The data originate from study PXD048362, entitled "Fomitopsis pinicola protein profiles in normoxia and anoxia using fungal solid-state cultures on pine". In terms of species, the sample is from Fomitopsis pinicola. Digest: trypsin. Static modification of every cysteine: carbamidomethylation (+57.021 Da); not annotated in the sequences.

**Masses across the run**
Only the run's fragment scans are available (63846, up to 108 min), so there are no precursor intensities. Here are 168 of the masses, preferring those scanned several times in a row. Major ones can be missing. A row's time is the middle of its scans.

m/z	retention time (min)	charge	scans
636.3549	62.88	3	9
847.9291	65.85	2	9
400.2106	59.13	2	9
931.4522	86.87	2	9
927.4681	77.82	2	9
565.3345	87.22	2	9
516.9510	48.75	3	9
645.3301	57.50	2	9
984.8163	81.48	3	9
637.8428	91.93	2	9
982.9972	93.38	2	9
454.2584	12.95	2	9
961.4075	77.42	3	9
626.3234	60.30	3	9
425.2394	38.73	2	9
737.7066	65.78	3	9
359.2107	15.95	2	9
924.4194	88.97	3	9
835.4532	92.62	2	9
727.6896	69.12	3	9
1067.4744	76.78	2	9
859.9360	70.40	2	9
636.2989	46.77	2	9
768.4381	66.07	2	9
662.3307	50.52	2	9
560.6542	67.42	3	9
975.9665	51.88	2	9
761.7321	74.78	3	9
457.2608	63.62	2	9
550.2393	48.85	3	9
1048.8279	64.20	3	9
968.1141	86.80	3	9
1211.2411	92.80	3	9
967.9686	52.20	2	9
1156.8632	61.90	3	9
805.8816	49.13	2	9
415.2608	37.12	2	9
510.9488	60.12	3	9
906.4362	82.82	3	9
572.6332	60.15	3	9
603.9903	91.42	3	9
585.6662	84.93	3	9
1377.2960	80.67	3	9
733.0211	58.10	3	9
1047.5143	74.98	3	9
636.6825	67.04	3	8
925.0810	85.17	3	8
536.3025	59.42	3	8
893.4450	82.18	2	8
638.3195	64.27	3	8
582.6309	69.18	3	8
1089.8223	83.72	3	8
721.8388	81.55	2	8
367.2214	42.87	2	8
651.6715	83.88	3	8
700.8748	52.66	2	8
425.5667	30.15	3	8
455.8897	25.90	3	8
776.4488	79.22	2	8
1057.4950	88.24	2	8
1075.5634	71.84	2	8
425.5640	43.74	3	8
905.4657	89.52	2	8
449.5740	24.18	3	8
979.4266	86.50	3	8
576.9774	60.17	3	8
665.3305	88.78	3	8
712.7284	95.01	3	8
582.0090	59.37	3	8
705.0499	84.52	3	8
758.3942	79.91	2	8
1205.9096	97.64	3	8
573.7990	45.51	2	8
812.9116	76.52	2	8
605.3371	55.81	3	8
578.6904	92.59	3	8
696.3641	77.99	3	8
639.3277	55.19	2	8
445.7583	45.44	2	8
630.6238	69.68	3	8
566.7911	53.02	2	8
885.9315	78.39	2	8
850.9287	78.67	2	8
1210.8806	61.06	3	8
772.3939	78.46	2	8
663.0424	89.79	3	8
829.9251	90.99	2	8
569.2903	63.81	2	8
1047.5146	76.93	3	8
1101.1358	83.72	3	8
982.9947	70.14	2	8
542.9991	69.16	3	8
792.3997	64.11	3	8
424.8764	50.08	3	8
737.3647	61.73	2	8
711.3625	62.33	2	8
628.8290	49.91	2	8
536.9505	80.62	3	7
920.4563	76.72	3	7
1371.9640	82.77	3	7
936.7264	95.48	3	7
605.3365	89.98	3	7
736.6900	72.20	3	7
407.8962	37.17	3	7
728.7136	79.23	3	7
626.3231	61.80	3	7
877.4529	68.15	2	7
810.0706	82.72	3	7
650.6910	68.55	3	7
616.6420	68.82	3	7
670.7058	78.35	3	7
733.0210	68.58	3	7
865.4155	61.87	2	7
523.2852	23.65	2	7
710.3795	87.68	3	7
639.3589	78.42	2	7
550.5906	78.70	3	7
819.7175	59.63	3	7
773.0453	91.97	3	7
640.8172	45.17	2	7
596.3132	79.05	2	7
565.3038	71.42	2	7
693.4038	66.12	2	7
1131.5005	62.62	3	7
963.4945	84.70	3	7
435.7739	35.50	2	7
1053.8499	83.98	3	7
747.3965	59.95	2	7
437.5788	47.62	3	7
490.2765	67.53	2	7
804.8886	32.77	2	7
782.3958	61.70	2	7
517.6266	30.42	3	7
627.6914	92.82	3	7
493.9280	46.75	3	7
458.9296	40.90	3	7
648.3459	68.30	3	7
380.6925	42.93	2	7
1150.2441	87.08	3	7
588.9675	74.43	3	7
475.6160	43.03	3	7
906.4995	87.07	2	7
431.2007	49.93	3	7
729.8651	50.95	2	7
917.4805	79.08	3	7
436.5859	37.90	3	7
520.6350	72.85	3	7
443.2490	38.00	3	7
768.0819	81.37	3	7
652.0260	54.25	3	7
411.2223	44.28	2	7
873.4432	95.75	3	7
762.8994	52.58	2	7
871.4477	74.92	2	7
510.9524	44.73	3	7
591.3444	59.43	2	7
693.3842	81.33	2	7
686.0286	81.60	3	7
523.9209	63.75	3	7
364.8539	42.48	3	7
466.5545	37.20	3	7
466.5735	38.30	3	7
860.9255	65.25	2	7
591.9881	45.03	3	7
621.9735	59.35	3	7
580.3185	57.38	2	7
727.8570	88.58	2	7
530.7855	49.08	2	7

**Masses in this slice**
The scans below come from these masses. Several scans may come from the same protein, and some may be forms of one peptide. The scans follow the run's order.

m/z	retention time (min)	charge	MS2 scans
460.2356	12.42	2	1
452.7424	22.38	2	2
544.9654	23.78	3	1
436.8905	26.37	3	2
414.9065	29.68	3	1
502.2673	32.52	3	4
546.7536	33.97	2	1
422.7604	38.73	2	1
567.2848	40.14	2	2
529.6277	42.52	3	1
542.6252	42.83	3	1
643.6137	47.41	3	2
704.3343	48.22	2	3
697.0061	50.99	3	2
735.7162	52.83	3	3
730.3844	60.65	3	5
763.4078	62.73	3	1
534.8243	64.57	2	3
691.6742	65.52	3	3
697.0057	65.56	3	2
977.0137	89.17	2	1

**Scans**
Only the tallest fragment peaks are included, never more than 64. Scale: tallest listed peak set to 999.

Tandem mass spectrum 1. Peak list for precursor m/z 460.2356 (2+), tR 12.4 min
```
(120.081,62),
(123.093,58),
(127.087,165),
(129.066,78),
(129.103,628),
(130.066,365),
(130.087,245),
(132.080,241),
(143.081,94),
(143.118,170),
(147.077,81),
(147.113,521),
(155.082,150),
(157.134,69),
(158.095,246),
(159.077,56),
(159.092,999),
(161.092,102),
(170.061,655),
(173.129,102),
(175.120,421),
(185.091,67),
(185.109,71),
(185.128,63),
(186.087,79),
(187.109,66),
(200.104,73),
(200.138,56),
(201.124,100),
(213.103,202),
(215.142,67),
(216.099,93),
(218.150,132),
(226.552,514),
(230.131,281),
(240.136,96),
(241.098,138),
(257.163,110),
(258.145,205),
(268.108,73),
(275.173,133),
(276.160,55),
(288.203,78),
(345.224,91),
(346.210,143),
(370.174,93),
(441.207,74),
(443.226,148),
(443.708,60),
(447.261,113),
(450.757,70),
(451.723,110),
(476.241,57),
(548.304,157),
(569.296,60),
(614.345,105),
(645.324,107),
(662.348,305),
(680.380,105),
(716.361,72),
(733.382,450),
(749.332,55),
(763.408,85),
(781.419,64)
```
Peptide matches:
  WANTTAQK: very strong, 99%
From: Fimbrin (FOMPIDRAFT_1026319, S8DKM7, Fomitopsis schrenkii)
Peak labels:
129.103 y1-H2O
130.087 y1-NH3
147.113 y1
159.092 W immonium
230.131 a2
257.163 y2-H2O
258.145 y2-NH3
275.173 y2
346.210 y3
447.261 y4
451.723 parent-NH3 2+
548.304 y5
645.324 y6-NH3
662.348 y6
716.361 y7-NH3
733.382 y7

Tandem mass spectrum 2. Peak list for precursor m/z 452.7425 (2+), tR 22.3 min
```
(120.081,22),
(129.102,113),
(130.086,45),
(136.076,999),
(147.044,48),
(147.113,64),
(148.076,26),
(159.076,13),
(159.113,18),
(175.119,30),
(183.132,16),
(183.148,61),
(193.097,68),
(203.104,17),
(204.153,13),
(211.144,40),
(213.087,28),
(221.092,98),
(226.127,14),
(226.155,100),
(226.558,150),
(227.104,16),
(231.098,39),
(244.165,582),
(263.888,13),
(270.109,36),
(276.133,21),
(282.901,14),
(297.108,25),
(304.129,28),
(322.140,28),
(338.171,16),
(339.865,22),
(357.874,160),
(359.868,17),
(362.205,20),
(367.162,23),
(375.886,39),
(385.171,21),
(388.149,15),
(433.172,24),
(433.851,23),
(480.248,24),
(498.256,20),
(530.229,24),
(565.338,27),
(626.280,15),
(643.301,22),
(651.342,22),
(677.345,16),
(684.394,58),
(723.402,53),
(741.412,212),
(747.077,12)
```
Peptide matches:
  YGTEPIPK: very strong, 98%
From: Glutamate decarboxylase (FOMPIDRAFT_1056929, S8ESI2, Fomitopsis schrenkii)
Peak labels:
129.102 y1-H2O
130.086 y1-NH3
136.076 Y immonium
147.113 y1
159.076 int GT
183.148 int PI-CO
193.097 a2
203.104 int TE-CO
211.144 int PI
213.087 int TE-H2O
221.092 b2
226.155 y2-H2O
227.104 int EP
231.098 int TE
244.165 y2
304.129 b3-H2O
322.140 b3
362.205 y7-H2O 2+
385.171 int GTEP
433.172 b4-H2O
530.229 b5-H2O
565.338 y5-H2O
684.394 y6
723.402 y7-H2O
741.412 y7

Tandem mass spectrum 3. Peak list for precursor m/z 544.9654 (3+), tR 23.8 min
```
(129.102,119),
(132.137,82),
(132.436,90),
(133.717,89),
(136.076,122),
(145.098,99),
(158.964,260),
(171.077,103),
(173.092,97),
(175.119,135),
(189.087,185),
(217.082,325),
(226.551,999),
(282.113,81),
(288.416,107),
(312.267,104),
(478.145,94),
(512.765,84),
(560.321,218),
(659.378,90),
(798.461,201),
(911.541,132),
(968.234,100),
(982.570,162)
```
Peptide matches:
  TDTPVHALSTLGHRK: strong, 90%
From: Glutamate decarboxylase (FOMPIDRAFT_1056929, S8ESI2, Fomitopsis schrenkii)
Peak labels:
129.102 y1-H2O
189.087 a2
217.082 b2
560.321 y10 2+
798.461 y7
911.541 y8
982.570 y9

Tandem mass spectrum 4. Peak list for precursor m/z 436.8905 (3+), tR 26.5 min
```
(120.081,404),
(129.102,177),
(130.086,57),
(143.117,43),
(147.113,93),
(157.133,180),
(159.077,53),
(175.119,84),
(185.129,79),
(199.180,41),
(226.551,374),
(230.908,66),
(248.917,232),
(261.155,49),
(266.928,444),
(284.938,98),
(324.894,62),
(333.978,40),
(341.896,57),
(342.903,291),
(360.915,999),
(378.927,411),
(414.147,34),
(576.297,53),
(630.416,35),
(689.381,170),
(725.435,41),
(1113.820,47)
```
Peptide matches: no reliable match

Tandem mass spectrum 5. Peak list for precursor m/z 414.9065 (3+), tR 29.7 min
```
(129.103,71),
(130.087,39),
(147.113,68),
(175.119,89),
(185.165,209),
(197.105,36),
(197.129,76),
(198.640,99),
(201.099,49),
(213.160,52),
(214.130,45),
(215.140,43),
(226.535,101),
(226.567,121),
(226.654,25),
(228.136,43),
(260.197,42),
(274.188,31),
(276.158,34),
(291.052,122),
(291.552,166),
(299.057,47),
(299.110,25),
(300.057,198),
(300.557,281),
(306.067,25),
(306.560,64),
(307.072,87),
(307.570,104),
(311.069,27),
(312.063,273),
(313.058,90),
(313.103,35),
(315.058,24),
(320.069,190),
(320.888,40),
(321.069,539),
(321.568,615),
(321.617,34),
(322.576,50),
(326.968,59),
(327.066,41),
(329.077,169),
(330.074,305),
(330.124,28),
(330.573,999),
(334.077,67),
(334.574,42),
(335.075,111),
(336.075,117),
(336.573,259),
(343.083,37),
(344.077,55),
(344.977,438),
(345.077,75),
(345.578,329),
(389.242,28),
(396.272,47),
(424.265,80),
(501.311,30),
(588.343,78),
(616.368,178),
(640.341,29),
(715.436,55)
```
Peptide matches:
  GRPITDTEILK: strong, 90%
From: Fimbrin (FOMPIDRAFT_1026319, S8DKM7, Fomitopsis schrenkii)
Peak labels:
129.103 y1-H2O
130.087 y1-NH3
147.113 y1
197.105 b2-NH3
214.130 b2
260.197 y2
396.272 a4
424.265 b4
640.341 b6

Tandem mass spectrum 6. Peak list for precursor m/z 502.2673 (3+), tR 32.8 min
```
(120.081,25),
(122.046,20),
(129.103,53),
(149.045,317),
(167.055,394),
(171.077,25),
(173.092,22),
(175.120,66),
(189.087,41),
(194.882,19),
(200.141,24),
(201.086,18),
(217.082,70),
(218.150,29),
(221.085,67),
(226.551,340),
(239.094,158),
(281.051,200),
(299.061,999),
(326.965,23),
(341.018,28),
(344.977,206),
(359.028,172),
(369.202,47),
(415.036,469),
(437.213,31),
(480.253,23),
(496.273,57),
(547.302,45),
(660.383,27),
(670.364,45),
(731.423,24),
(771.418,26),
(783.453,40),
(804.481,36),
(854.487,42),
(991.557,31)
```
Compared with scan 3, the neutral mass is about 128.09 Da lighter. The peaks in common include scan 3's b2. Shifted by that mass, divided by the ion's charge: that scan's y7 to 670.364 (y6 here), y8 to 783.453 (y7 here), y9 to 854.487 (y8 here), y10 2+ to 496.273 (y9 2+ here).
Peptide matches:
  TDTPVHALSTLGHR: strong, 90%
From: Glutamate decarboxylase (FOMPIDRAFT_1056929, S8ESI2, Fomitopsis schrenkii)
Peak labels:
175.120 y1
189.087 a2
217.082 b2
369.202 y3
496.273 y9 2+
670.364 y6
783.453 y7
854.487 y8
991.557 y9

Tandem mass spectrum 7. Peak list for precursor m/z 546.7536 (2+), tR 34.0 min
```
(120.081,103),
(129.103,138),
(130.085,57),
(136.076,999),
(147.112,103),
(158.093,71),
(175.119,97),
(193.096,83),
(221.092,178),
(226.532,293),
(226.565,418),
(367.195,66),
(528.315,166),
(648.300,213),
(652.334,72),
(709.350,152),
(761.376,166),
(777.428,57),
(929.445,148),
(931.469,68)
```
Peptide matches:
  YGYGAVDGYK: very strong, 99%
From: P/Homo B domain-containing protein (FOMPIDRAFT_1025244, S8FEJ4, Fomitopsis schrenkii)
Peak labels:
129.103 y1-H2O
130.085 y1-NH3
136.076 Y immonium
147.112 y1
193.096 a2
221.092 b2
367.195 y3
652.334 y6
709.350 y7
929.445 y9

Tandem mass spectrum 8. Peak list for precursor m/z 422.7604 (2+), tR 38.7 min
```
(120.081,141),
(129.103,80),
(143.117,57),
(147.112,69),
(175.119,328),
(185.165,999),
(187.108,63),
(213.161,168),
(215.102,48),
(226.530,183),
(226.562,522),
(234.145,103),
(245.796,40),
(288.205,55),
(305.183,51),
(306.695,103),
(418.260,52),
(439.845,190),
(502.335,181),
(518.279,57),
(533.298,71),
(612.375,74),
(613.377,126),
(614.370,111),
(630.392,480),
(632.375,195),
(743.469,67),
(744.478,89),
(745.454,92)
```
Peptide matches:
  VLVDLASK: very strong, 99%
From: Late embryogenesis abundant protein LEA-2 subgroup domain-containing protein (FOMPIDRAFT_1039301, S8ELR3, Fomitopsis schrenkii)
Peak labels:
129.103 y1-H2O
147.112 y1
185.165 a2
213.161 b2
234.145 y2
305.183 y3
418.260 y4
533.298 y5
745.454 y7

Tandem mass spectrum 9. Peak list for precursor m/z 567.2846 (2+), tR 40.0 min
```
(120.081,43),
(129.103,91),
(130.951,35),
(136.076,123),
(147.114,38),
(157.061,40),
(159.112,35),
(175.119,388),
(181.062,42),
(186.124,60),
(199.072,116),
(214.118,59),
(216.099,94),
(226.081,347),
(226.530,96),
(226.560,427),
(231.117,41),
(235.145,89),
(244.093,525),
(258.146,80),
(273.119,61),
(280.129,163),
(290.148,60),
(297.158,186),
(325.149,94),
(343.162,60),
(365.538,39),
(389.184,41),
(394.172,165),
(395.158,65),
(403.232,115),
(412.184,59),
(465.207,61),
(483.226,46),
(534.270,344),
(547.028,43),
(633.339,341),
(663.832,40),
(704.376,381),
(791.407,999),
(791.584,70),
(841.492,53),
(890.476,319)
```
Peptide matches:
  ENVSAVMIDR: very strong, 99%
From: Glutamate decarboxylase (FOMPIDRAFT_1056929, S8ESI2, Fomitopsis schrenkii)
Peak labels:
175.119 y1
186.124 int NV-CO
214.118 int NV
216.099 a2
226.081 b2-H2O
231.117 int VM
244.093 b2
258.146 int VSA
273.119 y2-NH3
290.148 y2
325.149 b3-H2O
343.162 b3
389.184 int SAVM
403.232 y3
412.184 b4-H2O
534.270 y4
633.339 y5
704.376 y6
791.407 y7
890.476 y8

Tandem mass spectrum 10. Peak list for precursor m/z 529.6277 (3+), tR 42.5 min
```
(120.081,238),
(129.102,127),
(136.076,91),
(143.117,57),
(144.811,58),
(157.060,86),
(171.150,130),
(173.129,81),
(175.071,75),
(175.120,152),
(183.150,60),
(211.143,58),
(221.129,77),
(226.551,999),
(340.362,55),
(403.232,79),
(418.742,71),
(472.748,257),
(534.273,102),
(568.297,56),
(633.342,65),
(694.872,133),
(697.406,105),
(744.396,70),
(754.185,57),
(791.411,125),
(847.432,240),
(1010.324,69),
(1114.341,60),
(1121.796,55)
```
Compared with scan 9, the neutral mass is about 453.31 Da heavier. Shared peaks include scan 9's y1, y3, y4, y5 and y7. Moved by the same mass: that scan's b2 to 697.406 (b6 here).
Peptide matches:
  VVVRENVSAVMIDR: very strong, 99%
From: Glutamate decarboxylase (FOMPIDRAFT_1056929, S8ESI2, Fomitopsis schrenkii)
Peak labels:
171.150 a2
175.120 y1
403.232 y3
534.273 y4
633.342 y5
694.872 y12 2+
697.406 b6
791.411 y7

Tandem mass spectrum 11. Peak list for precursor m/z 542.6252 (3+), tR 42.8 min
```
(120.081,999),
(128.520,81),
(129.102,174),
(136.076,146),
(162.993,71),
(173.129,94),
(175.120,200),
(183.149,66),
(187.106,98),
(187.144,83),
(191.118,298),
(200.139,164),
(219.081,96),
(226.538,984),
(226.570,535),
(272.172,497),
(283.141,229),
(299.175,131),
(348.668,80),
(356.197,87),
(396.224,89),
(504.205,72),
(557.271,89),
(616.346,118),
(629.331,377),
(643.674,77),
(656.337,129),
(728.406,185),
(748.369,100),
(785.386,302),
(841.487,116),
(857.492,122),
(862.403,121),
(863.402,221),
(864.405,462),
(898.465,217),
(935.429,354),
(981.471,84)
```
Peptide matches:
  RGDVEVELVSPNGVR: strong, 90%
From: P/Homo B domain-containing protein (FOMPIDRAFT_1025244, S8FEJ4, Fomitopsis schrenkii)
Peak labels:
175.120 y1
356.197 y7-NH3 2+
557.271 b5
629.331 y6
656.337 b6
728.406 y7
785.386 b7
841.487 y8
898.465 b8

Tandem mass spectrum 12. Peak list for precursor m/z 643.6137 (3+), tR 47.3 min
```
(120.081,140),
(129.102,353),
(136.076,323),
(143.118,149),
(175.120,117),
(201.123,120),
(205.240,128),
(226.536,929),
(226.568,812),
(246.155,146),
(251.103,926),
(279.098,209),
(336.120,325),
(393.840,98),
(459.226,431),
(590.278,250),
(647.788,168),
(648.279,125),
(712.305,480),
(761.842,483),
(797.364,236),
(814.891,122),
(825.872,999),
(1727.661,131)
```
Peptide matches:
  DYGAVEDFDAEGEREAR: very strong, 99%
From: Fimbrin (FOMPIDRAFT_1026319, S8DKM7, Fomitopsis schrenkii)
Peak labels:
120.081 F immonium
136.076 Y immonium
175.120 y1
246.155 y2
251.103 a2
279.098 b2
336.120 b3
459.226 y8 2+
590.278 y10 2+
647.788 y11 2+
712.305 y12 2+
761.842 y13 2+
797.364 y14 2+
825.872 y15 2+

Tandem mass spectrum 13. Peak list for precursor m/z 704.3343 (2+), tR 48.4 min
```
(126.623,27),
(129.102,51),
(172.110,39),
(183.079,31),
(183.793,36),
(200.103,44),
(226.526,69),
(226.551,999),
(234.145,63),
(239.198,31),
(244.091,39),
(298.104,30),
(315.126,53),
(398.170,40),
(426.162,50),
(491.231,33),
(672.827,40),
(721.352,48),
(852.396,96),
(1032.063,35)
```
Peptide matches:
  QADQLMMENISK: strong, 90%
From: Glutamate decarboxylase (FOMPIDRAFT_1056929, S8ESI2, Fomitopsis schrenkii)
Peak labels:
129.102 y1-H2O
172.110 a2
183.079 b2-NH3
200.103 b2
234.145 y2
298.104 b3-NH3
315.126 b3
426.162 b4-NH3
721.352 y6
852.396 y7

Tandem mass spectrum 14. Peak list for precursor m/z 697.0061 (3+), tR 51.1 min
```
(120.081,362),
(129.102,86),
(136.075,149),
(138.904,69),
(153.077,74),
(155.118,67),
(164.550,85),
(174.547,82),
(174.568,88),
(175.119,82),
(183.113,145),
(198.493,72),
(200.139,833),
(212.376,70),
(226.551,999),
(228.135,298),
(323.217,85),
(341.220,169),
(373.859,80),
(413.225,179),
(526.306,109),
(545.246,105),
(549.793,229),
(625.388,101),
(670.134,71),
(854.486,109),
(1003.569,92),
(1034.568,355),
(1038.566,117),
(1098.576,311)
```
Peptide matches:
  NLIDQDEYPM(+15.99)TQVIHTR: very strong, 99%
From: Glutamate decarboxylase (FOMPIDRAFT_1056929, S8ESI2, Fomitopsis schrenkii)
Peak labels:
136.075 Y immonium
175.119 y1
200.139 a2
228.135 b2
341.220 b3
413.225 y3
526.306 y4
549.793 y9 2+
625.388 y5
854.486 y7
1098.576 y9

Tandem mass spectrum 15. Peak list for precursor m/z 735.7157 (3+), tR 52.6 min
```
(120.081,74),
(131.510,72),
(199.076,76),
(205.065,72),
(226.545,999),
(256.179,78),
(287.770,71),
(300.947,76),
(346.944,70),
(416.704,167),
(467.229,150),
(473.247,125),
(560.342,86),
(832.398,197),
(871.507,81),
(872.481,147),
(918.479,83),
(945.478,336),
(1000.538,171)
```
Peptide matches:
  SIHEPGPNIIM(+15.99)GANAQVALEK: strong, 90%
From: Glutamate decarboxylase (FOMPIDRAFT_1056929, S8ESI2, Fomitopsis schrenkii)
Peak labels:
205.065 int M(+15.99)G
416.704 b8 2+
467.229 b4
473.247 b9 2+
832.398 b8
872.481 y8
945.478 b9
1000.538 y10

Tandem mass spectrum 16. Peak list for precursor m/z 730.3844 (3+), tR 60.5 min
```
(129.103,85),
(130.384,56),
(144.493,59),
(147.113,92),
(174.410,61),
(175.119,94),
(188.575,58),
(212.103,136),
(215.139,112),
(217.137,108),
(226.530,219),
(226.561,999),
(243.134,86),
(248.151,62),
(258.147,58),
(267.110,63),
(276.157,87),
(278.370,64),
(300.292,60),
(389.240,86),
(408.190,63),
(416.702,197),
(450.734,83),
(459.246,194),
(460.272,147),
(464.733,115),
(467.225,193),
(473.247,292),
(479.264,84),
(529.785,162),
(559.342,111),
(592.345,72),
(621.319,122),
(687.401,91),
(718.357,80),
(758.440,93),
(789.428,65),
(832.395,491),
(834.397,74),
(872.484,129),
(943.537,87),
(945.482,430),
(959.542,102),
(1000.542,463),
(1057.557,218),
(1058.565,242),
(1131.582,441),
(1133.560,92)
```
Against scan 15, the neutral mass is about 15.99 Da lighter. Shared peaks include that scan's b4, b8, b8 2+, b9, b9 2+, y8 and y10.
Peptide matches:
  SIHEPGPNIIMGANAQVALEK: very strong, 99%
From: Glutamate decarboxylase (FOMPIDRAFT_1056929, S8ESI2, Fomitopsis schrenkii)
Peak labels:
129.103 y1-H2O
147.113 y1
212.103 int PN
215.139 int LE-CO
243.134 int LE
258.147 y2-H2O
267.110 int HE
276.157 y2
389.240 y3
408.190 b8-NH3 2+
416.702 b8 2+
460.272 y4
464.733 b9-NH3 2+
467.225 b4
473.247 b9 2+
479.264 int PGPNI
529.785 b10 2+
559.342 y5
592.345 int PGPNII
687.401 y6
718.357 b7
758.440 y7
832.395 b8
872.484 y8
945.482 b9
1000.542 y10
1058.565 b10
1131.582 y11

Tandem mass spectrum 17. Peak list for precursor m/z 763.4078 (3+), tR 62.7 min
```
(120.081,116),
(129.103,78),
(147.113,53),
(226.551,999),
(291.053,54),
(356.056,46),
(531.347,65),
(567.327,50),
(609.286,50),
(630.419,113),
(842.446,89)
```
Peptide matches:
  KPLNNFQMTENNNIVILSAK: strong, 90%
From: Fimbrin (FOMPIDRAFT_1026319, S8DKM7, Fomitopsis schrenkii)
Peak labels:
120.081 F immonium
129.103 y1-H2O
147.113 y1
531.347 y5
567.327 b5
630.419 y6
842.446 b7

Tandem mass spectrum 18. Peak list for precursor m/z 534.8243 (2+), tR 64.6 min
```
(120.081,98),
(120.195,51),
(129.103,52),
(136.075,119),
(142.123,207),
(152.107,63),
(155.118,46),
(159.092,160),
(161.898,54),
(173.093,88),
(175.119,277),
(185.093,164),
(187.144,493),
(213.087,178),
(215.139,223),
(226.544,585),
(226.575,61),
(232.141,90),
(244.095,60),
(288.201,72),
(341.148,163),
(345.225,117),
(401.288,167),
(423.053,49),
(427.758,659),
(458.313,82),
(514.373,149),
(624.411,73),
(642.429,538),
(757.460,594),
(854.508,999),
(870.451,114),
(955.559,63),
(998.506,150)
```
Peptide matches:
  LTPDQILLR: very strong, 99%
From: Fimbrin (FOMPIDRAFT_1026319, S8DKM7, Fomitopsis schrenkii)
Peak labels:
175.119 y1
185.093 int PD-CO
187.144 a2
213.087 int PD
215.139 b2
244.095 int DQ
288.201 y2
341.148 int PDQ
401.288 y3
427.758 y7 2+
514.373 y4
642.429 y5
757.460 y6
854.508 y7
955.559 y8

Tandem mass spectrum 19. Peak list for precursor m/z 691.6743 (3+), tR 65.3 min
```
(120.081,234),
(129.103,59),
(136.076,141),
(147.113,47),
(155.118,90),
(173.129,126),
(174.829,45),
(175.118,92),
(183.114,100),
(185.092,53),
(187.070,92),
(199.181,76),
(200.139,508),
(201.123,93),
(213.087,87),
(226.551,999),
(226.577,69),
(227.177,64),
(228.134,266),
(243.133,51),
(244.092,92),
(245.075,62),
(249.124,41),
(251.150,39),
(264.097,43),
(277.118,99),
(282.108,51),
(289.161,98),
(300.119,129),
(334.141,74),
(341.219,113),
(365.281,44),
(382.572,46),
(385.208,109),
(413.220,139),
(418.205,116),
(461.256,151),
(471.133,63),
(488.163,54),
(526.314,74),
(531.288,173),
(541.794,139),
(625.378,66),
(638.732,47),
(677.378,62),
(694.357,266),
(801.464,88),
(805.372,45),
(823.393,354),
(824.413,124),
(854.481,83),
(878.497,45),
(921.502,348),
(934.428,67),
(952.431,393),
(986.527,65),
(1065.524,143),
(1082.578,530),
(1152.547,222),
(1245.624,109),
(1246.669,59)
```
Relative to scan 14, this peptide measures about 16.00 Da lighter. Recurring here: scan 14's b2, b3, y1, y3, y4, y5 and y7. Moved by the same mass, divided by the ion's charge: scan 14's y9 to 1082.578, y9 2+ to 541.794.
Peptide matches:
  NLIDQDEYPMTQVIHTR: very strong, 99%
From: Glutamate decarboxylase (FOMPIDRAFT_1056929, S8ESI2, Fomitopsis schrenkii)
Peak labels:
136.076 Y immonium
175.118 y1
200.139 a2
228.134 b2
341.219 b3
413.220 y3
488.163 int DQDE
526.314 y4
541.794 y9 2+
625.378 y5
854.481 y7
1082.578 y9
1245.624 y10
Looks chimeric with: ETSLEEYLENR, charge 2, m/z 691.83; its peaks: y2 289.161, y3 418.205, y4 531.288, y5 694.357, y6 823.393, y8 1065.524, y9 1152.547

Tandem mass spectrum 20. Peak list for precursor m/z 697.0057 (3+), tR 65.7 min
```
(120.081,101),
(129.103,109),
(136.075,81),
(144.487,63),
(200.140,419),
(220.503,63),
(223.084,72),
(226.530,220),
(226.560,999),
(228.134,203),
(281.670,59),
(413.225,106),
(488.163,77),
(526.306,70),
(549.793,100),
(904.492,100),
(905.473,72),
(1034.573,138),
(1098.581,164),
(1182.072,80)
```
The same precursor as scan 14, but 15 min later. The peaks in common include that scan's b2, y3, y4, y9 and y9 2+.
Peptide matches:
  NLIDQDEYPM(+15.99)TQVIHTR: strong, 90%
From: Glutamate decarboxylase (FOMPIDRAFT_1056929, S8ESI2, Fomitopsis schrenkii)
Peak labels:
136.075 Y immonium
200.140 a2
228.134 b2
413.225 y3
488.163 int DQDE
526.306 y4
549.793 y9 2+
1034.573 y9-CH4SO
1098.581 y9

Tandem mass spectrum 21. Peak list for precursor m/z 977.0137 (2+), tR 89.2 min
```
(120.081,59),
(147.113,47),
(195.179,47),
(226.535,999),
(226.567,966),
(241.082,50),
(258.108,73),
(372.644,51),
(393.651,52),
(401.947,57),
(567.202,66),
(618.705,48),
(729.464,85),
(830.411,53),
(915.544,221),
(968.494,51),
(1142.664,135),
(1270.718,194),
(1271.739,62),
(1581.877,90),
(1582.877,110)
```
Peptide matches:
  QENPDVQQVWVQTLLR: strong, 90%
From: Glutamate decarboxylase (FOMPIDRAFT_1056929, S8ESI2, Fomitopsis schrenkii)
Peak labels:
241.082 b2-NH3
258.108 b2
567.202 b5-NH3
729.464 y6
915.544 y7
968.494 parent-NH3 2+
1142.664 y9
1270.718 y10
1581.877 y13
1582.877 y13 iso1

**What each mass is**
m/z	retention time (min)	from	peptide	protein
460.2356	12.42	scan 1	WANTTAQK	Fimbrin (S8DKM7)
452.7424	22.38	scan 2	YGTEPIPK	Glutamate decarboxylase (S8ESI2)
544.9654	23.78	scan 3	TDTPVHALSTLGHRK	Glutamate decarboxylase (S8ESI2)
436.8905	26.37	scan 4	unassigned	-
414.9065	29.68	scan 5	GRPITDTEILK	Fimbrin (S8DKM7)
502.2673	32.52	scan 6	TDTPVHALSTLGHR	Glutamate decarboxylase (S8ESI2)
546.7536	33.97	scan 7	YGYGAVDGYK	P/Homo B domain-containing protein (S8FEJ4)
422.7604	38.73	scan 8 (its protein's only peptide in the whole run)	VLVDLASK	Late embryogenesis abundant protein LEA-2 subgroup domain-containing protein (S8ELR3) (rests on one peptide)
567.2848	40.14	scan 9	ENVSAVMIDR	Glutamate decarboxylase (S8ESI2)
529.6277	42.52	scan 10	VVVRENVSAVMIDR	Glutamate decarboxylase (S8ESI2)
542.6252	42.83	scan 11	RGDVEVELVSPNGVR	P/Homo B domain-containing protein (S8FEJ4)
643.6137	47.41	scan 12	DYGAVEDFDAEGEREAR	Fimbrin (S8DKM7)
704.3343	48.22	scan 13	QADQLMMENISK	Glutamate decarboxylase (S8ESI2)
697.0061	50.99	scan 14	NLIDQDEYPM(+15.99)TQVIHTR	Glutamate decarboxylase (S8ESI2)
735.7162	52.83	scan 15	SIHEPGPNIIM(+15.99)GANAQVALEK	Glutamate decarboxylase (S8ESI2)
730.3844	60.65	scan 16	SIHEPGPNIIMGANAQVALEK	Glutamate decarboxylase (S8ESI2)
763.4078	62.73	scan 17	KPLNNFQMTENNNIVILSAK	Fimbrin (S8DKM7)
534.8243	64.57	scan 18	LTPDQILLR	Fimbrin (S8DKM7)
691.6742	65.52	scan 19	NLIDQDEYPMTQVIHTR	Glutamate decarboxylase (S8ESI2)
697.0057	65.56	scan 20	NLIDQDEYPM(+15.99)TQVIHTR	Glutamate decarboxylase (S8ESI2)
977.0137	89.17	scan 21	QENPDVQQVWVQTLLR	Glutamate decarboxylase (S8ESI2)

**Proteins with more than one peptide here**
- Scans 1, 5, 12, 17 and 18: 5 peptides of Fimbrin (FOMPIDRAFT_1026319, S8DKM7, Fomitopsis schrenkii). These scans cover residues 180-199, 261-269, 376-392 and 531-549 of its 646 residues.
- Scans 2, 3, 6, 9, 10, 13, 14, 15, 16, 19, 20 and 21: 9 peptides of Glutamate decarboxylase (FOMPIDRAFT_1056929, S8ESI2, Fomitopsis schrenkii). These scans cover residues 41-48, 90-118, 168-188, 430-445, 468-481 and 496-510 of its 535 residues.
- Scans 7 and 11: 2 peptides of P/Homo B domain-containing protein (FOMPIDRAFT_1025244, S8FEJ4, Fomitopsis schrenkii). These scans cover residues 463-472 and 551-565 of its 878 residues.